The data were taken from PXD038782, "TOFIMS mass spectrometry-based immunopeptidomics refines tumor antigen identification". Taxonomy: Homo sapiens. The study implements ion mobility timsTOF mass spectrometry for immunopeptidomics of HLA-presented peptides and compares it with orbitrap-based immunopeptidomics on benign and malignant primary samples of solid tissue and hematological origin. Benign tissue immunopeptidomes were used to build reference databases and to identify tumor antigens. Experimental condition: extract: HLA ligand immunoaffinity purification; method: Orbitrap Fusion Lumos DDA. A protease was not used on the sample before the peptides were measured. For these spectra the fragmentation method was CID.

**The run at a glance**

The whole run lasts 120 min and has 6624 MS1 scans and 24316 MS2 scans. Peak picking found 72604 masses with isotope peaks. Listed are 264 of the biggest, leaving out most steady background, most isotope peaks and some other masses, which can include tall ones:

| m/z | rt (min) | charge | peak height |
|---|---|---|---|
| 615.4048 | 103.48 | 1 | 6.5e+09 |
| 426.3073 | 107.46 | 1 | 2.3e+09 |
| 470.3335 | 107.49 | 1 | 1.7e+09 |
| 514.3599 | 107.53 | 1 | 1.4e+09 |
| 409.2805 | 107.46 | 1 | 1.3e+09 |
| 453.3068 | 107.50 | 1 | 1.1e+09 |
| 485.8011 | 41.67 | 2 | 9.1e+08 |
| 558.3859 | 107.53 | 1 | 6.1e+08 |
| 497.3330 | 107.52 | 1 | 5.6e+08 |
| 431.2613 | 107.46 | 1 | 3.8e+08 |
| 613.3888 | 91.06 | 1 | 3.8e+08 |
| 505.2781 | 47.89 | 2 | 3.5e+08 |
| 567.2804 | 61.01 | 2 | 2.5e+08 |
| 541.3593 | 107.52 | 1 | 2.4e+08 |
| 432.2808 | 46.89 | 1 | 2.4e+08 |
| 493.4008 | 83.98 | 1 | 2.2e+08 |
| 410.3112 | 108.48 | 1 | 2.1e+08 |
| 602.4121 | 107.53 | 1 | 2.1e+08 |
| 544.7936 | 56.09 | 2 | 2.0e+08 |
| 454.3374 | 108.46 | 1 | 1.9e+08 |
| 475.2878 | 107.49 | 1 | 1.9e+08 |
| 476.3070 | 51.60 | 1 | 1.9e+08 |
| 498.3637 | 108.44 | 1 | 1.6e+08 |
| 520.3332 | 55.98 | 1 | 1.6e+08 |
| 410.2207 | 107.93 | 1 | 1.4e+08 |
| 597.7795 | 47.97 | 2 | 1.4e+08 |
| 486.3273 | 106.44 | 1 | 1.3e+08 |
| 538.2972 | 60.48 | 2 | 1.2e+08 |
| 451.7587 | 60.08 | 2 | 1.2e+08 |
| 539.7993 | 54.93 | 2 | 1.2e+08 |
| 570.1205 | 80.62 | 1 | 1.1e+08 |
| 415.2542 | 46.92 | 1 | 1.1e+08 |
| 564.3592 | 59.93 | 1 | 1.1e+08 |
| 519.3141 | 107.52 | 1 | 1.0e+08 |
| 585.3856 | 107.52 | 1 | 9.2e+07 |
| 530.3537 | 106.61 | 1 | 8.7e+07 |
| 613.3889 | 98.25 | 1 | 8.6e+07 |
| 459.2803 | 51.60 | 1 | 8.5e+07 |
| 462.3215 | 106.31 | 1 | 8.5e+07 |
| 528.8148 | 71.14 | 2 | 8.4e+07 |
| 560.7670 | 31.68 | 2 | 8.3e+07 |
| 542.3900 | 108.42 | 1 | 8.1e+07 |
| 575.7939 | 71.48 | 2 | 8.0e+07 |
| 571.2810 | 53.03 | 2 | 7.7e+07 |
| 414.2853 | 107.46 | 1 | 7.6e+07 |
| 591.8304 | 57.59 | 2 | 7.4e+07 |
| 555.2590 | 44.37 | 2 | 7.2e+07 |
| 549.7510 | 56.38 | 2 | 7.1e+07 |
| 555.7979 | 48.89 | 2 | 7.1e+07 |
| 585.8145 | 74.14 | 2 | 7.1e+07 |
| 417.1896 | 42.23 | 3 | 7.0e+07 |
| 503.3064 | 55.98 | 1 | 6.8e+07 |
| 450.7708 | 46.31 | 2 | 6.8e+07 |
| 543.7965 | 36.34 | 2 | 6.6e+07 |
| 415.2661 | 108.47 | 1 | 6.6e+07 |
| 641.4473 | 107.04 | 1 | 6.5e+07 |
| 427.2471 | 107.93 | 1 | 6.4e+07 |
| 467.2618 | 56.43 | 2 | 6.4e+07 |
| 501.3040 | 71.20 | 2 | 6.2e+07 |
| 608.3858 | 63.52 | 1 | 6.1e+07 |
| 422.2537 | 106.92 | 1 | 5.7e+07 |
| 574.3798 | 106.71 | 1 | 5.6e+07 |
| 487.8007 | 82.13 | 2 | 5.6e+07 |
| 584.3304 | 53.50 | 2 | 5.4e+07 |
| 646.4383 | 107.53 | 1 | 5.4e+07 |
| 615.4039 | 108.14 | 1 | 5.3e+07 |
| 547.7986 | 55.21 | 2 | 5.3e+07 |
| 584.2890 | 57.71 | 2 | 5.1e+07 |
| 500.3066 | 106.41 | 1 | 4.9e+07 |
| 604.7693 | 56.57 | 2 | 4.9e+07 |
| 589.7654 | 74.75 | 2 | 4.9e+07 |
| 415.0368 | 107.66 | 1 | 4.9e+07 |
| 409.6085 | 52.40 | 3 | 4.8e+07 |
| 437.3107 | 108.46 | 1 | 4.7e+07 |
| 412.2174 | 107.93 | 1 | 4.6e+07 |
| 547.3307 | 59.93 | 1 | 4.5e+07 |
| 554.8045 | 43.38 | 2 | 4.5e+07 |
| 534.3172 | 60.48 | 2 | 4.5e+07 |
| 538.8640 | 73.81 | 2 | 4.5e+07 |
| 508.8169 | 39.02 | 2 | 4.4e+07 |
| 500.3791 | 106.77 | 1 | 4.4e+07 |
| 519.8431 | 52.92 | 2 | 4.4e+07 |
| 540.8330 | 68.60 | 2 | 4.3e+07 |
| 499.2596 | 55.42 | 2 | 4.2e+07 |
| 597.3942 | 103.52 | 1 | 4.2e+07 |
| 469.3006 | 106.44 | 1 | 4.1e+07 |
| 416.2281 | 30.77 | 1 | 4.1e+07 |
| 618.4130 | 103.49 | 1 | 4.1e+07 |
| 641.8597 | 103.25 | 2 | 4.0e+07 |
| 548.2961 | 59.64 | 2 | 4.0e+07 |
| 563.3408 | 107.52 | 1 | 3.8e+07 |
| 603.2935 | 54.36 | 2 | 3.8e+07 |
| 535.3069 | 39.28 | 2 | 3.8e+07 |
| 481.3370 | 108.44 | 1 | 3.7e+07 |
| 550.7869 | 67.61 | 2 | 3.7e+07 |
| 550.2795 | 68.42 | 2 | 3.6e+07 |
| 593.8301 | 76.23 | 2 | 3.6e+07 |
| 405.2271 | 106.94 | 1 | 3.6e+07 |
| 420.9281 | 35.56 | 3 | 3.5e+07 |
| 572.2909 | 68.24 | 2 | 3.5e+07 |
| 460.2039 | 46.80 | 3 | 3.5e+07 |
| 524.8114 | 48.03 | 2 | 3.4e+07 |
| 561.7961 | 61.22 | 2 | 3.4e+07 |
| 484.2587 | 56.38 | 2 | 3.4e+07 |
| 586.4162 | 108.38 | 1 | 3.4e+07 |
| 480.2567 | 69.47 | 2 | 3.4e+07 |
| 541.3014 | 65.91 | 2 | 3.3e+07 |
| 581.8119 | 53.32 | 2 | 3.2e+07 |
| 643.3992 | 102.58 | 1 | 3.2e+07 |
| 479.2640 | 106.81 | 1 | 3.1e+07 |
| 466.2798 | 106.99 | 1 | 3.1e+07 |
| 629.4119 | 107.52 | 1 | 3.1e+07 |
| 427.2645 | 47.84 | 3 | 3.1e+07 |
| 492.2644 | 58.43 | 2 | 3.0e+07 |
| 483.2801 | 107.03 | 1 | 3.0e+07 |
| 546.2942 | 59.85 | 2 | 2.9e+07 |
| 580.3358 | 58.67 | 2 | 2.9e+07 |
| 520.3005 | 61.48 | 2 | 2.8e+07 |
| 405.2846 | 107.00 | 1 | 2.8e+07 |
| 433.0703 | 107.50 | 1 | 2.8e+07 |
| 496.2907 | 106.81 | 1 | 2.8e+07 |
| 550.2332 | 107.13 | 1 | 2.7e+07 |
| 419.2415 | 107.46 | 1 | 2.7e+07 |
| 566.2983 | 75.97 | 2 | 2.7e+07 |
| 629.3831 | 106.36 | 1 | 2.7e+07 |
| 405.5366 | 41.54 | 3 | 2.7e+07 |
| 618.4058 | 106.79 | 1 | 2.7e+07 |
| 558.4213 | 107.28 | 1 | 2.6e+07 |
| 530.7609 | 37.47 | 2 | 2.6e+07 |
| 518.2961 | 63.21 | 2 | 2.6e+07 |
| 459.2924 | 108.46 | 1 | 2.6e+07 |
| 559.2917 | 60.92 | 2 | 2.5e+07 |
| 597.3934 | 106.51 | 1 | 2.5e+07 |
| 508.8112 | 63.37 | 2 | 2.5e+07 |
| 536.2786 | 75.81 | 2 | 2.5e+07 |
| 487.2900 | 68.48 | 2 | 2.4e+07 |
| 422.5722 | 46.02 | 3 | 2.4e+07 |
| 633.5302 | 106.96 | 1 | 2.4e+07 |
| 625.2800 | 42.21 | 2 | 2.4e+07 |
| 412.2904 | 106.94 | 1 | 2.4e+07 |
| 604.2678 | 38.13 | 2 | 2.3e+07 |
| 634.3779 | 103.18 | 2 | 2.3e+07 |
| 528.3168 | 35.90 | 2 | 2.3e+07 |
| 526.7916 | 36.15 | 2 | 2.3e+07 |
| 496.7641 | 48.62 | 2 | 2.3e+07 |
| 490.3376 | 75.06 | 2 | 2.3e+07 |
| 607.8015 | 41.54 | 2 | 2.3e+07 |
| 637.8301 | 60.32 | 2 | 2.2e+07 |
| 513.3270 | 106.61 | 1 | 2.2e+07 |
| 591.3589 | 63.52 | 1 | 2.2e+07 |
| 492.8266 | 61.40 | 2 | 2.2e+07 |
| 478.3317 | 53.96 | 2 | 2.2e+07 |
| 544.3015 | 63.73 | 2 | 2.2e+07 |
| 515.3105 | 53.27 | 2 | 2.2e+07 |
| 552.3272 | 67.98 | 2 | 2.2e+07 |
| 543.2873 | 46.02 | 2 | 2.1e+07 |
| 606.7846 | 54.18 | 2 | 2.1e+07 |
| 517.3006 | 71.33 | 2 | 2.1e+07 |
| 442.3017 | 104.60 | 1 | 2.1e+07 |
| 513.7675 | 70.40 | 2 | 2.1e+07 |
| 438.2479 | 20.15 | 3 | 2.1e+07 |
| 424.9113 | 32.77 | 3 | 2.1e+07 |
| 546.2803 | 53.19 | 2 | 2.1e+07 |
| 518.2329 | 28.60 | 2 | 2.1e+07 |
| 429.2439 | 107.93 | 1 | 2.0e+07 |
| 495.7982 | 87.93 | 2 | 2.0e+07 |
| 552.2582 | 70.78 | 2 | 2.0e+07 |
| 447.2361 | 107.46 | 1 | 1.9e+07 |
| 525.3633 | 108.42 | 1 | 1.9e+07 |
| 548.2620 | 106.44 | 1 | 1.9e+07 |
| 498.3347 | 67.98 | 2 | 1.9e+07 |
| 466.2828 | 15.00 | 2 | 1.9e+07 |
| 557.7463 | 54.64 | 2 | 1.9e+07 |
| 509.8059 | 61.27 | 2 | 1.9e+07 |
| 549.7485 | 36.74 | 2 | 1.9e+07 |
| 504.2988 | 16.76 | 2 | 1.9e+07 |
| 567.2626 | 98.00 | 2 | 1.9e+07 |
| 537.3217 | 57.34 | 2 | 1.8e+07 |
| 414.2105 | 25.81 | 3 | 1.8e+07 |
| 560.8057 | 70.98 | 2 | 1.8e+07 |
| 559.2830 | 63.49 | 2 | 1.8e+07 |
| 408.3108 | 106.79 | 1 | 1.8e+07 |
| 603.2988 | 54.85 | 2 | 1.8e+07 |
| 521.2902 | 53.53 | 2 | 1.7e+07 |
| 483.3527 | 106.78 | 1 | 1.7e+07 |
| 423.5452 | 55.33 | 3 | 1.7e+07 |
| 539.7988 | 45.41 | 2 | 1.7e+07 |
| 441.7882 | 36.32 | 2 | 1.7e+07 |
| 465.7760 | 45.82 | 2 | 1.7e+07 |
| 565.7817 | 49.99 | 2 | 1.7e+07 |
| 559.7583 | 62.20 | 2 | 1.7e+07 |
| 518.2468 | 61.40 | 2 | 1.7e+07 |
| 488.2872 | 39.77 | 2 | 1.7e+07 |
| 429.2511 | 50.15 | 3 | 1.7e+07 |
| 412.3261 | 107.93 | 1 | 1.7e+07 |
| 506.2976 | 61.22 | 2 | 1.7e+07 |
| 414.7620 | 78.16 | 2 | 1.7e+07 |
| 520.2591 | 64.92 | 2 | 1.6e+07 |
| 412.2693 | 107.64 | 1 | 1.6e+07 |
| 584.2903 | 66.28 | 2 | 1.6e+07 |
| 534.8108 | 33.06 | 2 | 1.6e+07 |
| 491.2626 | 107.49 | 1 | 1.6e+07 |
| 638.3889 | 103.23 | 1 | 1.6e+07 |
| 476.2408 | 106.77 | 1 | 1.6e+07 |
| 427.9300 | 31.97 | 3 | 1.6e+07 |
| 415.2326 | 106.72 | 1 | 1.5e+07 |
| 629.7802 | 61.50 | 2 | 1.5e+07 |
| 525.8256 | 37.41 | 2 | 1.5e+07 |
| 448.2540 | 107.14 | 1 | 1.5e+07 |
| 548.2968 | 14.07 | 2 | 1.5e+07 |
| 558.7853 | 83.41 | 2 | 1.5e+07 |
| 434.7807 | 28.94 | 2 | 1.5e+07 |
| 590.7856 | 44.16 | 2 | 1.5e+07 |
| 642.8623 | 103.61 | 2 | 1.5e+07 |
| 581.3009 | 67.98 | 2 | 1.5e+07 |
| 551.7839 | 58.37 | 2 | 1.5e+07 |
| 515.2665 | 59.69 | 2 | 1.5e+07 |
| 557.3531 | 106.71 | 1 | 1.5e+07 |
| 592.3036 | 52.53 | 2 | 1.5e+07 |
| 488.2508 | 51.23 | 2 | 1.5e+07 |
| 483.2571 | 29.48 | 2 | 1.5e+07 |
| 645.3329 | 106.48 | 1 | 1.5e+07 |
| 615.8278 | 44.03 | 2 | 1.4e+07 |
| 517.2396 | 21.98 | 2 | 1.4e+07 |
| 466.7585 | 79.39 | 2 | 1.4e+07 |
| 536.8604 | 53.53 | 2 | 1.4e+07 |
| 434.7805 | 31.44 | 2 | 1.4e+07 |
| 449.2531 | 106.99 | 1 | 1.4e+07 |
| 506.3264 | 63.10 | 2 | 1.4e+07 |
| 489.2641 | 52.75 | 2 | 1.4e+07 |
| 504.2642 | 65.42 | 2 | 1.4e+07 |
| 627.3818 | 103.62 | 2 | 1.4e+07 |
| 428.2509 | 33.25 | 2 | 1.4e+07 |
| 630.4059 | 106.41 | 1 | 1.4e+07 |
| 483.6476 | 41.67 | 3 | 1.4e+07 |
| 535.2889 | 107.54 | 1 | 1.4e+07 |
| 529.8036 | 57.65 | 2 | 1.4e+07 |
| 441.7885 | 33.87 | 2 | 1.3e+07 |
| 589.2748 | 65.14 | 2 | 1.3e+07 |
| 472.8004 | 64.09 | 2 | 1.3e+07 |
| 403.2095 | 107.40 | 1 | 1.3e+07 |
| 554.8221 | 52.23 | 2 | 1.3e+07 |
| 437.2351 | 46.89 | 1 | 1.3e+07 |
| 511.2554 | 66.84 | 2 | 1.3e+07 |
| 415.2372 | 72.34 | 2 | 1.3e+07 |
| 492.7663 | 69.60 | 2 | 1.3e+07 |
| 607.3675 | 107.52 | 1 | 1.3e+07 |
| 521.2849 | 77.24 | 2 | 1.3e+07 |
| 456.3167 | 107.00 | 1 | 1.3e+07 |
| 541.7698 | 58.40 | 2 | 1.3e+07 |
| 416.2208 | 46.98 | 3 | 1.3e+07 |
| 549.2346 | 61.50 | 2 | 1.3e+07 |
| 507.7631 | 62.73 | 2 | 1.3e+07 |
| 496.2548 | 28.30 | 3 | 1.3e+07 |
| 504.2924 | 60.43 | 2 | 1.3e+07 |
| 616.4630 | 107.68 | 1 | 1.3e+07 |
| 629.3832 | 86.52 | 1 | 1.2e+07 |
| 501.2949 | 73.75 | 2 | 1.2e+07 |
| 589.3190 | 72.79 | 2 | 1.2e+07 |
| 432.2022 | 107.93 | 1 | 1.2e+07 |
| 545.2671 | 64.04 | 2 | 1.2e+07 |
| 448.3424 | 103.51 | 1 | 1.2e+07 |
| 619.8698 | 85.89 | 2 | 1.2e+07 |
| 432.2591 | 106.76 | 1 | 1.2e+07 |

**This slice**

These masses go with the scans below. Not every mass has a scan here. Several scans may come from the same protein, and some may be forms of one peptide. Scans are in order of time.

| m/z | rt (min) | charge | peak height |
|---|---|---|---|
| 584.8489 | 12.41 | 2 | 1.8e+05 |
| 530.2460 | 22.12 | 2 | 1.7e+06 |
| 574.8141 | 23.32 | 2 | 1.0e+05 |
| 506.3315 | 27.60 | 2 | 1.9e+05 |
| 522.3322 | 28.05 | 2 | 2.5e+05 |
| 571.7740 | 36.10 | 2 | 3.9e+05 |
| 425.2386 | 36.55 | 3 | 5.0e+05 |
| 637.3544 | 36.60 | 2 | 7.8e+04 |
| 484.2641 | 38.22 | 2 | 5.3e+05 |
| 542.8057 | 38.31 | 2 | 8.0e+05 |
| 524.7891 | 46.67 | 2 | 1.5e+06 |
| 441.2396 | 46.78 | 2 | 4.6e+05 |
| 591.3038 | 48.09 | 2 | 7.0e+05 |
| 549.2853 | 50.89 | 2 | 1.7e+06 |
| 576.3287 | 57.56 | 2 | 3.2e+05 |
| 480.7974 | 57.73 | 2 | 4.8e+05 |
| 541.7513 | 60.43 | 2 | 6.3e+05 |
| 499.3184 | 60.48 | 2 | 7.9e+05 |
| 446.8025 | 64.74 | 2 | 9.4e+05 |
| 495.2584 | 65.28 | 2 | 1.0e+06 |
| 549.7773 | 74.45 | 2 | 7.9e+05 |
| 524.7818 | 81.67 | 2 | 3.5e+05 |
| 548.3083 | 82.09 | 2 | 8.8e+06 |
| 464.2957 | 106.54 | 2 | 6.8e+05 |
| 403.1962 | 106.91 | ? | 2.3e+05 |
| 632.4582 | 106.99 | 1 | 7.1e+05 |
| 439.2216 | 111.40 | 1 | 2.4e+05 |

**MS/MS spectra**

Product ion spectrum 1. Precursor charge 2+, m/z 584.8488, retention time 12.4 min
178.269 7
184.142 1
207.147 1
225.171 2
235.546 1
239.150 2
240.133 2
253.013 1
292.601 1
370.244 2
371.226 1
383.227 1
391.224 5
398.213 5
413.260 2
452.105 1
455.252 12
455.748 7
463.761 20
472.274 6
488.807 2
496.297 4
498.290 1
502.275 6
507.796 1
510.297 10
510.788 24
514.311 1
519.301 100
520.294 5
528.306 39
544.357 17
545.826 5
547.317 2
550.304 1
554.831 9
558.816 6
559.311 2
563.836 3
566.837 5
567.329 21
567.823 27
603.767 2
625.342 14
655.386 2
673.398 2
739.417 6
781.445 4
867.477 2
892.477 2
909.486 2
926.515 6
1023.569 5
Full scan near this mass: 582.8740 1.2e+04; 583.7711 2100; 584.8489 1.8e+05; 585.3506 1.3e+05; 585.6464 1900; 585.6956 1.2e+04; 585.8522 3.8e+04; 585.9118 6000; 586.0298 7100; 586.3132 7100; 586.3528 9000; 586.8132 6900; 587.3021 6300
First choice: KPNRERQKL
Match confidence: secure
From: Inositol 1,4,5-trisphosphate-gated calcium channel ITPR3 (ITPR3, Q14573) (or a close relative)
Fragment annotation:
y3-H2O	370.24
y3-NH3	371.23
b6++	391.22
internal-RQK	413.26
b7++	455.25
y7-NH3++	463.76
y7++	472.27
b4	496.30
b8-H2O++	510.30
b8-NH3++	510.79
b8++	519.30
y4	544.36
b5	625.34
y5-H2O	655.39
y5	673.40
b6	781.45
b7-NH3	892.48
y7-NH3	926.52
y8-NH3	1023.57

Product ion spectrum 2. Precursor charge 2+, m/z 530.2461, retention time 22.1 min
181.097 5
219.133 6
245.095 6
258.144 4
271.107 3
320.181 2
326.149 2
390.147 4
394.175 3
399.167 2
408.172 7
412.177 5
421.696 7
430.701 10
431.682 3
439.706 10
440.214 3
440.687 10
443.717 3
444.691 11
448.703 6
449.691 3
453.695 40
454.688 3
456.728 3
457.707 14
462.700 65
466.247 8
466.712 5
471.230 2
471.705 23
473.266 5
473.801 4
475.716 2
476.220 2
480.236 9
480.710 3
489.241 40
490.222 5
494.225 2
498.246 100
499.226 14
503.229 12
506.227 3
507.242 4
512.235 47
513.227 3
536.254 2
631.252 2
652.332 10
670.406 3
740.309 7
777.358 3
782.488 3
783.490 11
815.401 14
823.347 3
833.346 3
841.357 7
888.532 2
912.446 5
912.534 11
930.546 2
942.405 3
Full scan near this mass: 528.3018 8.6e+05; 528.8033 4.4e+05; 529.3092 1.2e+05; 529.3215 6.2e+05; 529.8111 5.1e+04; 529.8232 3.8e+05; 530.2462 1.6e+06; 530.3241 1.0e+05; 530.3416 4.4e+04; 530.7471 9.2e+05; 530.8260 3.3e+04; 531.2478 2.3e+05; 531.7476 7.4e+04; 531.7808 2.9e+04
First choice: not identified

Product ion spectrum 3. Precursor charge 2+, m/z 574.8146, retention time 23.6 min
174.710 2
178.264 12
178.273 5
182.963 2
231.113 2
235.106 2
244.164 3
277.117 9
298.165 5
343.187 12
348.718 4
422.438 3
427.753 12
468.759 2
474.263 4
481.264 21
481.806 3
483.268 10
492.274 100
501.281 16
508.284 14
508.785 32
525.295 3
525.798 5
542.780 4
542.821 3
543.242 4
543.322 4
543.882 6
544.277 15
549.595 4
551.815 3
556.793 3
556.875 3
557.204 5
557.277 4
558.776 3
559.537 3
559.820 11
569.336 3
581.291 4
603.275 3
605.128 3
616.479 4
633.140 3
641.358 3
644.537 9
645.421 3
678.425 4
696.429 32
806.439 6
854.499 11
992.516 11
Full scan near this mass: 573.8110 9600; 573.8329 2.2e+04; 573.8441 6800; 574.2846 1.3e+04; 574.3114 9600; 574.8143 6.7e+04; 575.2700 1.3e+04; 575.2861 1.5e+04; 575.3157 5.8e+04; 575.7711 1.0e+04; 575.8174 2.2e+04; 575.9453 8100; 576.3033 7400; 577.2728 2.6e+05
First choice: RWPKKSAEF
Match confidence: probable
From: Large ribosomal subunit protein uL22 (RPL17, P18621)
Fragment annotation:
y2-H2O	277.12
b2	343.19
b5++	348.72
b7++	427.75
b8-H2O++	483.27
b8++	492.27
y5	581.29
internal-PKKSAE	641.36
b5-H2O	678.43
b5	696.43
y7	806.44
b7	854.50
y8	992.52

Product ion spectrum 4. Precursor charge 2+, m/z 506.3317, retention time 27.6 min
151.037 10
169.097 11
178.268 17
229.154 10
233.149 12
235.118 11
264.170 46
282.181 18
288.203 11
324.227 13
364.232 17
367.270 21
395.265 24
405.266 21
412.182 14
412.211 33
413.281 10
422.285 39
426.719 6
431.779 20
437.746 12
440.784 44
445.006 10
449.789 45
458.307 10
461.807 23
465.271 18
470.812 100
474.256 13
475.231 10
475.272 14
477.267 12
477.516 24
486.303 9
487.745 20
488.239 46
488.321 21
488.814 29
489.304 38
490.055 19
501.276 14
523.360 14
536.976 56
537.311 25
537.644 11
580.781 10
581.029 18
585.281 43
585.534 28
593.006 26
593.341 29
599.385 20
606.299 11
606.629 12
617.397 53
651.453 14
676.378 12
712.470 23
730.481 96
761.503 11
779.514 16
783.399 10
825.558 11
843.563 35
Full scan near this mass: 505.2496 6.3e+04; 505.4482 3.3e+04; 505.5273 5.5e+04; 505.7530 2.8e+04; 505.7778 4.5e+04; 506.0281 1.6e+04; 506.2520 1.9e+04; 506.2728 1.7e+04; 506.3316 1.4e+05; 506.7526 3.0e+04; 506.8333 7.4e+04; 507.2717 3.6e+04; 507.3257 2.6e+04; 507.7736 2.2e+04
First choice: APLLKKQTL
Match confidence: secure
From: DNA excision repair protein ERCC-5 (ERCC5, P28715)
Fragment annotation:
b2	169.10
y2	233.15
b3-H2O	264.17
b3	282.18
internal-PLL	324.23
a4	367.27
b4	395.27
y7-H2O++	413.28
y7++	422.29
b8-H2O++	431.78
b8++	440.78
y8-H2O++	461.81
y8++	470.81
internal-KKQT	486.30
y4	489.30
b5	523.36
y5-H2O	599.39
y5	617.40
b6	651.45
y6-H2O	712.47
y6	730.48
b7-H2O	761.50
b7	779.51
y7-H2O	825.56
y7	843.56

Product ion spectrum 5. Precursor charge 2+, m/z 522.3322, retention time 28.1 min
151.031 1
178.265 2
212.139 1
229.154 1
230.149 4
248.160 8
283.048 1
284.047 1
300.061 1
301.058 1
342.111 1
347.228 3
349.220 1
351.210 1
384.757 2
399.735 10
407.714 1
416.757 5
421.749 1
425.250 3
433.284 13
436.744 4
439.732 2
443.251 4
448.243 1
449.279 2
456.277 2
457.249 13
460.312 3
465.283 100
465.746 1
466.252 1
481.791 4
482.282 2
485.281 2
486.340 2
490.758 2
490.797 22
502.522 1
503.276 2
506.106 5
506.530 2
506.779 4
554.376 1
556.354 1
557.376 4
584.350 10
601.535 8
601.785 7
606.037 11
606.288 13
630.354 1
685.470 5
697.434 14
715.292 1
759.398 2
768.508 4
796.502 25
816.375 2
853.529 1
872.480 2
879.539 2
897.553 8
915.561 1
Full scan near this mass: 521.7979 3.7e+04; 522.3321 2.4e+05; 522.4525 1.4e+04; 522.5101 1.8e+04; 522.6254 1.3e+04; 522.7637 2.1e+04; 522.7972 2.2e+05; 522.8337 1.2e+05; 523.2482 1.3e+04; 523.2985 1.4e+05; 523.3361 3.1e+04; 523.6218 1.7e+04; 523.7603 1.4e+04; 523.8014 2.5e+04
First choice: RSQLVLVTK
Match confidence: secure
From: Protein mono-ADP-ribosyltransferase PARP9 (PARP9, Q8IXQ6)
Fragment annotation:
y2-H2O	230.15
y2	248.16
y3	347.23
b6++	349.22
b8++	449.28
y4	460.31
b4	485.28
a5	556.35
b5	584.35
b6	697.43
a7	768.51
b7	796.50
b8-H2O	879.54
b8	897.55

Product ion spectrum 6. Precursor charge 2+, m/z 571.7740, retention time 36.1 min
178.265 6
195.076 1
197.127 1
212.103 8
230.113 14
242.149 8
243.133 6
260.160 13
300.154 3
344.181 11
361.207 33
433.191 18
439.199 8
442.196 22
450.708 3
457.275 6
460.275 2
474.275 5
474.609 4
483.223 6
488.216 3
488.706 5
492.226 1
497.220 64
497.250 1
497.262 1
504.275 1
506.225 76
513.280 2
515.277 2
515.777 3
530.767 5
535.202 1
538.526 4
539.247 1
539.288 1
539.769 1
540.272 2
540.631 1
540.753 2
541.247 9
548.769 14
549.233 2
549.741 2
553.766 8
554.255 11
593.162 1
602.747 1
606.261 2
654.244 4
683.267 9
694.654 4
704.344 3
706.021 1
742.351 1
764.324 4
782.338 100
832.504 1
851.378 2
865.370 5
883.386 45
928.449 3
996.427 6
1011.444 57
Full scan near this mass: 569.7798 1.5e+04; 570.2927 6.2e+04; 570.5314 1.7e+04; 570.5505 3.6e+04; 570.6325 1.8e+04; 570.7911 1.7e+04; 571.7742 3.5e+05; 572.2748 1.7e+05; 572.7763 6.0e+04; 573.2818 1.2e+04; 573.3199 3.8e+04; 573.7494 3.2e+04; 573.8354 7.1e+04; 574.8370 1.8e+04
First choice: KYM(ox)EDVTQI
Match confidence: secure
From: Protein phosphatase 1D (PPM1D, O15297)
Fragment annotation:
internal-TQ-H2O	212.10
internal-TQ	230.11
y2-H2O	242.15
y2-NH3	243.13
y2	260.16
y3-NH3	344.18
y3	361.21
b7-H2O++	433.19
b3	439.20
b7++	442.20
y4	460.28
b8-H2O++	497.22
b8++	506.23
precursor-CH4SO++	539.77
precursor-CH4SO++ isotope	540.27
b5	683.27
y6	704.34
b6-H2O	764.32
b6	782.34
y7	851.38
b7-H2O	865.37
b7	883.39
y8-H2O	996.43
b8	1011.44

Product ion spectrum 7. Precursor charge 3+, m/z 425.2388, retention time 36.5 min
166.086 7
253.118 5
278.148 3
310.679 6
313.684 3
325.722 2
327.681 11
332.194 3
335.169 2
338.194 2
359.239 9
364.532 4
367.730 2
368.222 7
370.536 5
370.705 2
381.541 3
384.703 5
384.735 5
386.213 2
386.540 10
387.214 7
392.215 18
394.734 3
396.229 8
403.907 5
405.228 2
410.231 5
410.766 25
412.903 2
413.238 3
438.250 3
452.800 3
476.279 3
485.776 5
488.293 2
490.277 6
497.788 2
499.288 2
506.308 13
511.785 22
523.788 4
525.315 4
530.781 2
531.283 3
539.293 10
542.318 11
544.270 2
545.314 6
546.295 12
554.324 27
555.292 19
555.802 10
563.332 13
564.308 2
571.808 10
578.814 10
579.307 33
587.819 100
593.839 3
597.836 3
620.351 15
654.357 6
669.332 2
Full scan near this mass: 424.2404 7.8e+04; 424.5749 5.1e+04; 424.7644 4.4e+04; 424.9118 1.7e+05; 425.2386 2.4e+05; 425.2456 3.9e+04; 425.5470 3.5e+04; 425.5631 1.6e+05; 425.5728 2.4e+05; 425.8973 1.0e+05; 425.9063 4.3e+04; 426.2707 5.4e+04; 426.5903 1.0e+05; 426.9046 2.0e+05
First choice: VPRTAENFRAL
Match confidence: secure
From: E3 SUMO-protein ligase RanBP2 (RANBP2, P49792)
Fragment annotation:
y5++	310.68
b6++	327.68
y3	359.24
b7++	384.70
y10+++	392.22
y4	506.31
b5	525.32
y9-NH3++	530.78
y9-NH3++ isotope	531.28
y9++	539.29
internal-PRTAE	555.29
b10++	571.81
y10-H2O++	578.81
y10-NH3++	579.31
y10++	587.82
y5	620.35
b6	654.36
internal-PRTAEN	669.33

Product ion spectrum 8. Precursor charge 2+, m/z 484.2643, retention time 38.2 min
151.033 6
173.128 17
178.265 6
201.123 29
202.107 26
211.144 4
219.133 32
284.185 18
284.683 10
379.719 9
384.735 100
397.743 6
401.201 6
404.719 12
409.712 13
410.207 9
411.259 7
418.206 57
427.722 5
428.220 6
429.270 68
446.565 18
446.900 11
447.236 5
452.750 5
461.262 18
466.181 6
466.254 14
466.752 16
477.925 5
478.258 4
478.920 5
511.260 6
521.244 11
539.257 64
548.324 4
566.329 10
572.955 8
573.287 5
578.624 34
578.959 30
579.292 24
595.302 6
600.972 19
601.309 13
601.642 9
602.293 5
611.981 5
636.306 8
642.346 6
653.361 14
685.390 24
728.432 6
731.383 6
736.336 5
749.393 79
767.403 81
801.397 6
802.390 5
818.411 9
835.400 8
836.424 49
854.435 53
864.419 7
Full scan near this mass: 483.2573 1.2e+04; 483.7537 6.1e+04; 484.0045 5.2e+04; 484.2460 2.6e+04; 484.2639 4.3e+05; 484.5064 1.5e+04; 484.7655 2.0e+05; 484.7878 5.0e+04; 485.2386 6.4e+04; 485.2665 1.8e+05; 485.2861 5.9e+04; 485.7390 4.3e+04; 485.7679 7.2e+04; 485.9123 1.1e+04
First choice: ISNSHPLSL
Match confidence: secure
From: Interferon regulatory factor 3 (IRF3, Q14653)
Fragment annotation:
a2	173.13
b2	201.12
internal-PL	211.14
y2	219.13
b8-H2O++	409.71
b8-NH3++	410.21
y4-H2O	411.26
y8++	427.72
y4	429.27
a5	511.26
b5-H2O	521.24
b5	539.26
y5-H2O	548.32
y5	566.33
b6	636.31
y6	653.36
b7-H2O	731.38
b7	749.39
y7	767.40
b8-H2O	818.41
b8	836.42
y8	854.44

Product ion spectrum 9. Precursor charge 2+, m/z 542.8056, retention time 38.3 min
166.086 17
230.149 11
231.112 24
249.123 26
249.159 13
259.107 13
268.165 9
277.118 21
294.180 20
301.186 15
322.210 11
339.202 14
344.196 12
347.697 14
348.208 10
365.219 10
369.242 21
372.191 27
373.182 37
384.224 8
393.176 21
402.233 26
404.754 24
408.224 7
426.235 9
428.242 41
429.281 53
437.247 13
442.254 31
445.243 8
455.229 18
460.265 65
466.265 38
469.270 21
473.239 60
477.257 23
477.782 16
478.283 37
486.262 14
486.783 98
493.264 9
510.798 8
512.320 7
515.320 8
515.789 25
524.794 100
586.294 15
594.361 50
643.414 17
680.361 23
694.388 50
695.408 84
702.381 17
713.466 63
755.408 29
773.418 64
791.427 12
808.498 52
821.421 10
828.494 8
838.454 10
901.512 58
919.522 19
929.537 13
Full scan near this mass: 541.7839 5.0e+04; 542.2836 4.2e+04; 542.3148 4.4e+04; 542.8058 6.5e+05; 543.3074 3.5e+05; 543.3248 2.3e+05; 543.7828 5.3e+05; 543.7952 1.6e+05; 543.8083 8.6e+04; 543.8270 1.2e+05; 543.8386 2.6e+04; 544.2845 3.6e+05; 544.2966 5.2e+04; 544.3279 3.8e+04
First choice: EFLTKTAKF
Match confidence: secure
From: Serine/threonine-protein phosphatase 4 regulatory subunit 3A (PPP4R3A, Q6IN85) (or a close relative)
Fragment annotation:
y1	166.09
internal-TK	230.15
a2	249.12
b2-H2O	259.11
b2	277.12
y2	294.18
internal-KTA	301.19
y6-H2O++	339.20
y6++	348.21
y3	365.22
b3-H2O	372.19
internal-TKTA	402.23
y7++	404.75
internal-KTAK	429.28
b8++	460.27
y4	466.27
b4-H2O	473.24
y8++	478.28
y5	594.36
y6	695.41
b6-H2O	702.38
b7-H2O	773.42
b7	791.43
y7	808.50
b8-H2O	901.51
b8	919.52

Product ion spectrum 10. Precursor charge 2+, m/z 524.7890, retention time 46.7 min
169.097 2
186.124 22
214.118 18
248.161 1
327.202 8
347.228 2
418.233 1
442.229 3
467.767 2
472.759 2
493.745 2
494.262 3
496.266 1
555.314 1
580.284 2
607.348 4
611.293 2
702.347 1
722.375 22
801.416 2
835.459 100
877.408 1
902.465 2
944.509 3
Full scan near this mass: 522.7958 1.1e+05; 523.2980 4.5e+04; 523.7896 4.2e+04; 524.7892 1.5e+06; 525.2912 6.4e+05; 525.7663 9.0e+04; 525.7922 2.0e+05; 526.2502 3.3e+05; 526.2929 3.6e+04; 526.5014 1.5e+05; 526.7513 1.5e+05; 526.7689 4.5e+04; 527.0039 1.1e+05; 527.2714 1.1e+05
First choice: NVLDIM(ox)VTK
Match confidence: secure
From: Inositol 1,4,5-trisphosphate-gated calcium channel ITPR3 (ITPR3, Q14573)
Fragment annotation:
a2	186.12
b2	214.12
y2	248.16
b3	327.20
y3	347.23
y7++	418.23
b4	442.23
y8++	467.77
y4	494.26
b5	555.31
y5	607.35
b6	702.35
y6	722.38
b7	801.42
y7	835.46
b8	902.47

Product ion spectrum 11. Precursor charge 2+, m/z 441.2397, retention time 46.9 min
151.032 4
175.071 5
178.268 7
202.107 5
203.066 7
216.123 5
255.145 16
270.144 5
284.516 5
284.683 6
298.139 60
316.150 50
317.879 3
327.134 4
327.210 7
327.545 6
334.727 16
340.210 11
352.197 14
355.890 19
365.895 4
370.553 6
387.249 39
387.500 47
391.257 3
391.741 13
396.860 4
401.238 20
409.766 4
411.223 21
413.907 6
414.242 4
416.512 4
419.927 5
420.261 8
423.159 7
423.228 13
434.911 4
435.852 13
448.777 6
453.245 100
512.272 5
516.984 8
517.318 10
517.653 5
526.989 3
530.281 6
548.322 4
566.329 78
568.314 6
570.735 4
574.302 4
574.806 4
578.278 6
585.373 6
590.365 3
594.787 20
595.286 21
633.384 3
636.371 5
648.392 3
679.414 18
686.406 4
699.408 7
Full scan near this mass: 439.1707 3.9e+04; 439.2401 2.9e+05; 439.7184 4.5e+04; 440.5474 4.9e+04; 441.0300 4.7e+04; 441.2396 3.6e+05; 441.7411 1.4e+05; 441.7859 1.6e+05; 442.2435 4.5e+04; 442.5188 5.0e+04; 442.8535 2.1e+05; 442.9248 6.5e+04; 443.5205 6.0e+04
First choice: DSLITPHV
Match confidence: secure
From: E3 SUMO-protein ligase RanBP2 (RANBP2, P49792) (or a close relative)
Fragment annotation:
a2	175.07
b2	203.07
y2	255.15
b3-H2O	298.14
b3	316.15
y6++	340.21
y3	352.20
b4-H2O	411.22
y4	453.25
b5-H2O	512.27
b5	530.28
y5-H2O	548.32
y5	566.33
y6	679.41

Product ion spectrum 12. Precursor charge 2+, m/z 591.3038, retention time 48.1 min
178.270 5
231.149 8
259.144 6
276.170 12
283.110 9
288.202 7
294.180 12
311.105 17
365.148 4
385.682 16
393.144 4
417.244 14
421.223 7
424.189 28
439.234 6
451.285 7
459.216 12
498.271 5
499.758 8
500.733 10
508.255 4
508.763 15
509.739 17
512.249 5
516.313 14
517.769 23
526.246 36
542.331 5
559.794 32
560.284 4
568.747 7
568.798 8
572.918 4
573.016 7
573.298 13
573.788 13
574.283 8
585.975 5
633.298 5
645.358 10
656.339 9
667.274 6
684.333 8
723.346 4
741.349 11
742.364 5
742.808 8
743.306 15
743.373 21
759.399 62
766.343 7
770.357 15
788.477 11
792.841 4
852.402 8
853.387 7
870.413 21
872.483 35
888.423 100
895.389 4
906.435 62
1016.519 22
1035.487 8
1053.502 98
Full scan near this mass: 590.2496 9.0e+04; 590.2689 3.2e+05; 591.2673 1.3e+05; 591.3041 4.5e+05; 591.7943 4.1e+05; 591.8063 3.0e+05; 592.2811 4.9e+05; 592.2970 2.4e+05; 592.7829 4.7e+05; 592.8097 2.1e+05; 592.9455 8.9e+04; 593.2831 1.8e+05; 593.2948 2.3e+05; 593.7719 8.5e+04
First choice: KFYSGTGFKF
Match confidence: secure
From: V-type proton ATPase 116 kDa subunit a 1 (ATP6V0A1, Q93050)
Fragment annotation:
b2-NH3	259.14
b2	276.17
y2	294.18
b3-H2O	421.22
b3	439.23
y4	498.27
b9-H2O++	499.76
b4-H2O	508.26
b9++	508.76
y6	656.34
b6	684.33
b7-H2O	723.35
b7	741.35
y7	743.37
b8-H2O	870.41
b8	888.42
y8	906.44
b9	1016.52
y9-H2O	1035.49
y9	1053.50

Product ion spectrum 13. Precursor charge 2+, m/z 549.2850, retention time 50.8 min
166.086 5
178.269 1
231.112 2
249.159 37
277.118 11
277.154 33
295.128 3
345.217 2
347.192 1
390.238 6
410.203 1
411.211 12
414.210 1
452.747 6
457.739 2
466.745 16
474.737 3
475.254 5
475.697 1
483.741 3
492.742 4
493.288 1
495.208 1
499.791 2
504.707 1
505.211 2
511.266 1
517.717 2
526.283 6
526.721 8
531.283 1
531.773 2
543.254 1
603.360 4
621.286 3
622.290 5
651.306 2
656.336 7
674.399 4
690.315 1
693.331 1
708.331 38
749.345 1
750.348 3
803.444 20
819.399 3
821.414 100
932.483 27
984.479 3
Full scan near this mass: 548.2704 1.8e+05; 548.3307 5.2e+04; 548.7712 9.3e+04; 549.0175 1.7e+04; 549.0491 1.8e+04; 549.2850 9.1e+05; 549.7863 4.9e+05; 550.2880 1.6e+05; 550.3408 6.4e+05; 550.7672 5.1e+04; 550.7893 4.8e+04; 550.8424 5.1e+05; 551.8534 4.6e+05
First choice: LYLGRAEEF
Match confidence: secure
From: Chondroitin sulfate glucuronyltransferase (CHPF2, Q9P2E5)
Fragment annotation:
y1	166.09
a2	249.16
y2-H2O	277.12
b2	277.15
y2	295.13
b3	390.24
y7++	411.21
internal-GRAE	414.21
b8-H2O++	457.74
b8++	466.75
y8-H2O++	483.74
y8++	492.74
y4	495.21
b5	603.36
y5	651.31
b6	674.40
y6-H2O	690.32
y6	708.33
b7	803.44
y7	821.41
b8	932.48
y8	984.48
Likely also present: TYQDIQNTI (2+, m/z 548.27): y3 347.19, y4 475.25, b5 621.29, b6 749.35

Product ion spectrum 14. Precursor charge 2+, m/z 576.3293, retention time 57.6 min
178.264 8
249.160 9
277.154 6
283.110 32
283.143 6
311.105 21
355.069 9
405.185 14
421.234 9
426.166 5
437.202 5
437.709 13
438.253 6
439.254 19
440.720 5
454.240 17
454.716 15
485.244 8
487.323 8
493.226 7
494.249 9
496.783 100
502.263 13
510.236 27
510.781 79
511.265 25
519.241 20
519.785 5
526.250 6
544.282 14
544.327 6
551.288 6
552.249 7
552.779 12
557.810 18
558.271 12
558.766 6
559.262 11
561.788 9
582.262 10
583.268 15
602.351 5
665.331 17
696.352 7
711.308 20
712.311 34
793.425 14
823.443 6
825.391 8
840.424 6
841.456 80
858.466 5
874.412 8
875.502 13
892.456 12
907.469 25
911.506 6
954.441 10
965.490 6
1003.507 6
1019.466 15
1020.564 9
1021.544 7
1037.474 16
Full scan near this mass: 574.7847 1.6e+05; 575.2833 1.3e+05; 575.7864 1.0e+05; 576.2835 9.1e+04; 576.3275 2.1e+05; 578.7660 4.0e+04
First choice: IYQM(ox)LKNLL
Match confidence: secure
From: Ubiquitin conjugation factor E4 A (UBE4A, Q14139)
Fragment annotation:
a2	249.16
b2	277.15
y7++	438.25
b7++	454.24
y4	487.32
b8-NH3++	502.26
b8++	510.78
y8++	519.79
precursor-CH4SO++	544.33
b4	552.25
b5	665.33
b6	793.43
y7-NH3	858.47
y7	875.50
b7	907.47
b8	1020.56
y8-NH3	1021.54

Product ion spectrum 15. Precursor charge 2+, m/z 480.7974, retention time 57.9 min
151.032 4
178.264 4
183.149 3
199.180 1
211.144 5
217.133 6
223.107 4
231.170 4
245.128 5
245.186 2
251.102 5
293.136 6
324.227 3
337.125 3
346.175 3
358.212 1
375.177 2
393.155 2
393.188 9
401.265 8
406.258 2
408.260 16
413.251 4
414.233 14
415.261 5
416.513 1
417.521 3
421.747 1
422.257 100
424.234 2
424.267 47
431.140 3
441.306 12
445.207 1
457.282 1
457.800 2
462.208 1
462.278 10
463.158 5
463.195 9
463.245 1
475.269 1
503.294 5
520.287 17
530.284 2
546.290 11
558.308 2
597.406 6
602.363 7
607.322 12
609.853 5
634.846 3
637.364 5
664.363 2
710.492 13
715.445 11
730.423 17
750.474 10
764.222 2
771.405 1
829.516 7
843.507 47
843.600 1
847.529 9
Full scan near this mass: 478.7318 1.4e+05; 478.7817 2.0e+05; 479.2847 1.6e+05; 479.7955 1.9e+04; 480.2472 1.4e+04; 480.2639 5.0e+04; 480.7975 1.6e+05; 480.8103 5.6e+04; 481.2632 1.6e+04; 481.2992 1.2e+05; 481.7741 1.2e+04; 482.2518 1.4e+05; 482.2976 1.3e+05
First choice: YSIRPLIV
Match confidence: secure
From: Inositol 1,4,5-trisphosphate-gated calcium channel ITPR3 (ITPR3, Q14573)
Fragment annotation:
internal-PL-CO	183.15
internal-PL	211.14
a2	223.11
y2	231.17
b2	251.10
internal-PLI	324.23
b3-H2O	346.18
b7-H2O++	413.25
b7++	422.26
y4	441.31
b4	520.29
y5	597.41
y6	710.49
b6	730.42
b7	843.51

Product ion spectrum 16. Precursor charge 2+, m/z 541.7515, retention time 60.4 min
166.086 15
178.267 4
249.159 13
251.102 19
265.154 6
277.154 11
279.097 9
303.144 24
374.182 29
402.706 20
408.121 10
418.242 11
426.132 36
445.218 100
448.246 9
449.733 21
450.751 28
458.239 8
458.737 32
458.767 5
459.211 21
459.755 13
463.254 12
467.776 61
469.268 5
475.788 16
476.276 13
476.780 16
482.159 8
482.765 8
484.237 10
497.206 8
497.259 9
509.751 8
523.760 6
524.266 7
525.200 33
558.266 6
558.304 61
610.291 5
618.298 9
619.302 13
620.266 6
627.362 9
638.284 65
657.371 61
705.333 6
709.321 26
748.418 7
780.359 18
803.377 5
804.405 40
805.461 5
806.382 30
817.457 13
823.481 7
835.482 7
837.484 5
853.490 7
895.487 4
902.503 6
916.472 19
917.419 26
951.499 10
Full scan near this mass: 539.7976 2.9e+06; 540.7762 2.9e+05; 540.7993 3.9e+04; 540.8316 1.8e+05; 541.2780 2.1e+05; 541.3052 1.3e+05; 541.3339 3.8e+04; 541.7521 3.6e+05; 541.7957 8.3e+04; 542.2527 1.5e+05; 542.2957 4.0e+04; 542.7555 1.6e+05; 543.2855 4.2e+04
First choice: DYM(ox)VLAAHF
Match confidence: secure
From: Zinc finger protein 592 (ZNF592, Q92610)
Fragment annotation:
y1	166.09
a2	251.10
b2	279.10
y2	303.14
y3	374.18
y7++	402.71
b3-H2O	408.12
b3	426.13
y4	445.22
b8++	459.21
y8++	484.24
a4	497.21
precursor-CH4SO++	509.75
b4	525.20
y5	558.30
a5	610.29
b5	638.28
y6	657.37
b6	709.32
b7	780.36
y7	804.41
b8	917.42

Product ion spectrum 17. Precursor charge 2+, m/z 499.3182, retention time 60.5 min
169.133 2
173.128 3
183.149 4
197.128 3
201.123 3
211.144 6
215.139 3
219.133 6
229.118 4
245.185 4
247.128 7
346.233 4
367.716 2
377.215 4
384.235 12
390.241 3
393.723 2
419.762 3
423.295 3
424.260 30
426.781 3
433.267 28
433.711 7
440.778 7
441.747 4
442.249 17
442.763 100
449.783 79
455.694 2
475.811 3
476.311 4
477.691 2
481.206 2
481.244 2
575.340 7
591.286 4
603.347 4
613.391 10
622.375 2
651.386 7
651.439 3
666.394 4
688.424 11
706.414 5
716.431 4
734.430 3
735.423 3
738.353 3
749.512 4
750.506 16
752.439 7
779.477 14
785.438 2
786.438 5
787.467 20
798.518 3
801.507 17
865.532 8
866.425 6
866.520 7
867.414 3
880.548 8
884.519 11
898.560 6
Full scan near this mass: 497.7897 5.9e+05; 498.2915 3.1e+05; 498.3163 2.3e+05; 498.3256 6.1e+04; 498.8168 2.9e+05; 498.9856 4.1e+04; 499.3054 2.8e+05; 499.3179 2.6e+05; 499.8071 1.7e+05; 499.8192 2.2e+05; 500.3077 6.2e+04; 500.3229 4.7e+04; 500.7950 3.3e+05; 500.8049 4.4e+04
First choice: VPLLKSLEV
Match confidence: secure
From: cAMP-dependent protein kinase type II-alpha regulatory subunit (PRKAR2A, P13861)
Fragment annotation:
a2	169.13
b2	197.13
y2-H2O	229.12
y2	247.13
b4	423.30
b8++	440.78
y8++	449.78
y5	575.34
y6	688.42
y7	801.51
b8	880.55
y8	898.56
Likely also present: IPALRDISI (2+, m/z 499.31): b2 211.14, y2 219.13, y5 603.35, b6 666.39, y6 716.43, b7 779.48, y7 787.47, y8 884.52

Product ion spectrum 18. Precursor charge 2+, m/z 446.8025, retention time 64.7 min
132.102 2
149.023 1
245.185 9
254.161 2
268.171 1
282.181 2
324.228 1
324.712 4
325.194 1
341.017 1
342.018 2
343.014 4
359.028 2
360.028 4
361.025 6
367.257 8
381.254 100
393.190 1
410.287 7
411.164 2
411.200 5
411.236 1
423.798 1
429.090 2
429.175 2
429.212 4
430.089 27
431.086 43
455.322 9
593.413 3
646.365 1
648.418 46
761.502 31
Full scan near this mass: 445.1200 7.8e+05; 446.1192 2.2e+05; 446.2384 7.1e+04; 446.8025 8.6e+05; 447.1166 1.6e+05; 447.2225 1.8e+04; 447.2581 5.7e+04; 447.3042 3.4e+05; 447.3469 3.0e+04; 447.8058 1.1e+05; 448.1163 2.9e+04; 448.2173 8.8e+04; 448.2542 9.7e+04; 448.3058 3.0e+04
First choice: RPALPLIL
Match confidence: probable
Alternative assignments: PRLAPLLI [outside chance]
From: Chondroitin sulfate glucuronyltransferase (CHPF2, Q9P2E5)
Fragment annotation for the leading candidate:
y1	132.10
y2	245.19
b2	254.16
b5++	268.17
internal-PAL	282.18
internal-LPL	324.23
b6++	324.71
b3	325.19
b7++	381.25
y4	455.32
b6	648.42
b7	761.50

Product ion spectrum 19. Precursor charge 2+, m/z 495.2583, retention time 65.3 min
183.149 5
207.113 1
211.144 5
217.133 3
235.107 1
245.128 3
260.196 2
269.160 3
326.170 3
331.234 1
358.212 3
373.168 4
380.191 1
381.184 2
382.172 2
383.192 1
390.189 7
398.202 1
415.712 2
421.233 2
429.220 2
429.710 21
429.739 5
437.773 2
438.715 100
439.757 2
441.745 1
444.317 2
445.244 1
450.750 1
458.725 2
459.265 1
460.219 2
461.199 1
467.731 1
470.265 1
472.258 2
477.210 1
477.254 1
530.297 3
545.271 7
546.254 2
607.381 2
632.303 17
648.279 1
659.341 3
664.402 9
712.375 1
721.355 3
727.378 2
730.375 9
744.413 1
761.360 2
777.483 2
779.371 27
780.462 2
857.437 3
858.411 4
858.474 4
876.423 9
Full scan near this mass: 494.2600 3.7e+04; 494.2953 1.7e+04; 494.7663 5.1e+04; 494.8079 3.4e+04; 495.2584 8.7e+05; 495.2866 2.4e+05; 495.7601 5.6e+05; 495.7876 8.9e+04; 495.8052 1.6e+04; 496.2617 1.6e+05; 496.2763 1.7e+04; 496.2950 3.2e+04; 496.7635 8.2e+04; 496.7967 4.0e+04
First choice: LPFSFEHI
Match confidence: secure
From: V-type proton ATPase 116 kDa subunit a 1 (ATP6V0A1, Q93050)
Fragment annotation:
a2	183.15
internal-FS-CO	207.11
b2	211.14
internal-PF-CO	217.13
internal-FS	235.11
internal-PF	245.13
y2	269.16
b3	358.21
y3-H2O	380.19
y6-H2O++	381.18
internal-FSF	382.17
y6++	390.19
y3	398.20
b7++	429.71
y7++	438.72
b4	445.24
y4	545.27
y5	632.30
b6	721.36
y6-H2O	761.36
y6	779.37
b7	858.41
y7	876.42
Likely also present: DPLGYIAKI (2+, m/z 495.29): y2 260.20, b3 326.17, y3 331.23, b4 383.19, y4 444.32, b5 546.25, y5 607.38, b6 659.34, y6 664.40, b7 730.38, y7 777.48, b8 858.47

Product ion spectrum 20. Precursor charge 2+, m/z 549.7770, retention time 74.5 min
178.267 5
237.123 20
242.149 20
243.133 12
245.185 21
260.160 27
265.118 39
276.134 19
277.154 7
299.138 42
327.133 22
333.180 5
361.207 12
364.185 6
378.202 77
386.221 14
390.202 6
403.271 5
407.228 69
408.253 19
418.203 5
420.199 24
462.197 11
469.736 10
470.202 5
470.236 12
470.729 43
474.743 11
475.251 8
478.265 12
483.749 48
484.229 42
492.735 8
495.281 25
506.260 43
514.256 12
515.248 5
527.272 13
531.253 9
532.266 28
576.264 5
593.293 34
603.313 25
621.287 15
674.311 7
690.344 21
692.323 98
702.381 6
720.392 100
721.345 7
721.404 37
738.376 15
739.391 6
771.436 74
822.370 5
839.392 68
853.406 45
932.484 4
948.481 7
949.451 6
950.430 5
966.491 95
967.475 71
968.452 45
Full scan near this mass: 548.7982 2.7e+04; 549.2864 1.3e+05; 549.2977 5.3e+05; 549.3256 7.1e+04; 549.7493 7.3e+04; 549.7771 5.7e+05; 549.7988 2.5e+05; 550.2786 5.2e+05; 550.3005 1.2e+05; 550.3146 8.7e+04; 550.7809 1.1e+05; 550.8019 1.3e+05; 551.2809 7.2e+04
First choice: TYIQDAFQL
Match confidence: secure
From: Protein NOXP20 (FAM114A1, Q8IWE2)
Fragment annotation:
a2	237.12
y2-H2O	242.15
y2-NH3	243.13
y2	260.16
b2	265.12
b3	378.20
y3-NH3	390.20
y3	407.23
internal-QDAF	462.20
y4	478.27
b4	506.26
y5-NH3	576.26
y5	593.29
b5	621.29
b6-H2O	674.31
b6	692.32
y6	721.35
b7-NH3	822.37
b7	839.39
b8-NH3	950.43
Likely also present: TYLPQSYLI (2+, m/z 549.30): y2 245.19, b4 475.25, y4 495.28, b5 603.31, b6 690.34, y6 720.39, b7 853.41, b8 966.49

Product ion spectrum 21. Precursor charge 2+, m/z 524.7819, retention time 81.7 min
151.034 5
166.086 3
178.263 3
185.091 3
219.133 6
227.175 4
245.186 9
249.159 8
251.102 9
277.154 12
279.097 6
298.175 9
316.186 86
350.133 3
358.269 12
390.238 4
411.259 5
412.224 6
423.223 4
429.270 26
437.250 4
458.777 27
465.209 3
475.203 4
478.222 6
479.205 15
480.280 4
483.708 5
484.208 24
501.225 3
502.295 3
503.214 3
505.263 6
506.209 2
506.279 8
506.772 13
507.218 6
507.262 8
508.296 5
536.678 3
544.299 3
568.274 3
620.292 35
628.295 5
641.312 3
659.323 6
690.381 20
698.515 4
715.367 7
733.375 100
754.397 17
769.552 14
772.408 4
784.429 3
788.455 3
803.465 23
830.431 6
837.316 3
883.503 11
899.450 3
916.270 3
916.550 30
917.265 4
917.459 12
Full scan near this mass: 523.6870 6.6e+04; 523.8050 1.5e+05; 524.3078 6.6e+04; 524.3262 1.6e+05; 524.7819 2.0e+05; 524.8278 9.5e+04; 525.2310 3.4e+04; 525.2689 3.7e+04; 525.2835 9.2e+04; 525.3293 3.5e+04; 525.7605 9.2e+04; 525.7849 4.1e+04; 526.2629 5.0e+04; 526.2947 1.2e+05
First choice: IYLDDLPSL
Match confidence: secure
From: Phosphatidate phosphatase LPIN3 (LPIN3, Q9BQK8)
Fragment annotation:
internal-PS	185.09
y2	219.13
a2	249.16
b2	277.15
y3-H2O	298.18
y3	316.19
b3	390.24
y4-H2O	411.26
y4	429.27
b4	505.26
y5	544.30
b5	620.29
y6-H2O	641.31
y6	659.32
b6-H2O	715.37
b6	733.38
y7-H2O	754.40
y7	772.41
b7	830.43
b8-H2O	899.45
b8	917.46

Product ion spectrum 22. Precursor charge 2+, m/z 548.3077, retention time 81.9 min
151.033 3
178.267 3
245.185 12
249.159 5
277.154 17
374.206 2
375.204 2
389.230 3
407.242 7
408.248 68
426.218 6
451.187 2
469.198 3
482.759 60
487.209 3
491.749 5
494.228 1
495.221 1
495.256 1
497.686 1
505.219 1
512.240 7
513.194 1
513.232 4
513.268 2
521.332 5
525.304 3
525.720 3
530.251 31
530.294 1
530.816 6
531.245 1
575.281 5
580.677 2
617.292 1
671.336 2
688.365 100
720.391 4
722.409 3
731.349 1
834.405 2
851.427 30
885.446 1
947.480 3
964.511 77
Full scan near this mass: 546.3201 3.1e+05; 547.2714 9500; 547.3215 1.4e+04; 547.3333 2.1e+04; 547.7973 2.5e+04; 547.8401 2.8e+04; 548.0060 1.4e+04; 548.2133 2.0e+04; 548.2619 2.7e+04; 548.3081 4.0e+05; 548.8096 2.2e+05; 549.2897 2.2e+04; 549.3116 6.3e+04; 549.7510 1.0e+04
First choice: PYISNIYLI
Match confidence: secure
From: Procollagen-lysine,2-oxoglutarate 5-dioxygenase 1 (PLOD1, Q02809)
Fragment annotation:
y2	245.19
internal-YI-CO	249.16
internal-YI	277.15
b3	374.21
y3	408.25
y4	521.33
b5	575.28
b6-NH3	671.34
b6	688.37
y6	722.41
b7-NH3	834.41
b7	851.43
b8-NH3	947.48
b8	964.51

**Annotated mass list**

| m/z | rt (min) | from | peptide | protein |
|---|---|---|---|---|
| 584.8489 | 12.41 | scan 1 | KPNRERQKL | ITPR3 (or a close relative) |
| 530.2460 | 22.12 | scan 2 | not assigned | - |
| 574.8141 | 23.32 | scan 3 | RWPKKSAEF | RPL17 |
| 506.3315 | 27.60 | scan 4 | APLLKKQTL | ERCC5 |
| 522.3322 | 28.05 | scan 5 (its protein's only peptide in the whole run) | RSQLVLVTK | PARP9 (rests on one peptide) |
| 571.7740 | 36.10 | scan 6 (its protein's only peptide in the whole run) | KYM(ox)EDVTQI | PPM1D (rests on one peptide) |
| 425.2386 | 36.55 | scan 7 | VPRTAENFRAL | RANBP2 |
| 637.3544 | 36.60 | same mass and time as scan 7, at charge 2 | VPRTAENFRAL | RANBP2 |
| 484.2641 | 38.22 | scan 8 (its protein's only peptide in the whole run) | ISNSHPLSL | IRF3 (rests on one peptide) |
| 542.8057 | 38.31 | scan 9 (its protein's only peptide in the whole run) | EFLTKTAKF | PPP4R3A (or a close relative) (rests on one peptide) |
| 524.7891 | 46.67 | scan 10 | NVLDIM(ox)VTK | ITPR3 |
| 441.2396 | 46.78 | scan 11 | DSLITPHV | RANBP2 (or a close relative) |
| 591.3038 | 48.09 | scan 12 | KFYSGTGFKF | ATP6V0A1 |
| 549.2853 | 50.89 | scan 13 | LYLGRAEEF | CHPF2 |
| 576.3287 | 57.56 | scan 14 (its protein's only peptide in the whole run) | IYQM(ox)LKNLL | UBE4A (rests on one peptide) |
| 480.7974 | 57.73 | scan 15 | YSIRPLIV | ITPR3 |
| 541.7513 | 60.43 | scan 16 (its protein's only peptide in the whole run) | DYM(ox)VLAAHF | ZNF592 (rests on one peptide) |
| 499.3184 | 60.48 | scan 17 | VPLLKSLEV | PRKAR2A |
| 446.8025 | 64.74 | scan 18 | RPALPLIL | CHPF2 |
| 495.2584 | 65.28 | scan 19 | LPFSFEHI | ATP6V0A1 |
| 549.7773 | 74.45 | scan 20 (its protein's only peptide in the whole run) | TYIQDAFQL | FAM114A1 (rests on one peptide) |
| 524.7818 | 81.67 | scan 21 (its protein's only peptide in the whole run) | IYLDDLPSL | LPIN3 (rests on one peptide) |
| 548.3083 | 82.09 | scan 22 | PYISNIYLI | PLOD1 |
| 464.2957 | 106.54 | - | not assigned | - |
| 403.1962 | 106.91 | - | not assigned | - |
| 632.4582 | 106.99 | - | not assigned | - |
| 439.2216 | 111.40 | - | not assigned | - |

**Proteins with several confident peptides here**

- Scans 1, 10 and 15: 3 peptides of Inositol 1,4,5-trisphosphate-gated calcium channel ITPR3 (ITPR3, Q14573). These scans cover residues 492-508 and 2259-2266 of its 2671 residues. 1 of the peptides could also come from a close relative.
- Scans 7 and 11: 2 peptides of E3 SUMO-protein ligase RanBP2 (RANBP2, P49792). These scans cover residues 2446-2453 and 3089-3099 of its 3224 residues. 1 of the peptides could also come from a close relative.
- Scans 12 and 19: 2 peptides of V-type proton ATPase 116 kDa subunit a 1 (ATP6V0A1, Q93050). These scans cover residues 813-830 of its 837 residues.
- Scans 13 and 18: 2 peptides of Chondroitin sulfate glucuronyltransferase (CHPF2, Q9P2E5). These scans cover residues 11-18 and 205-213 of its 772 residues.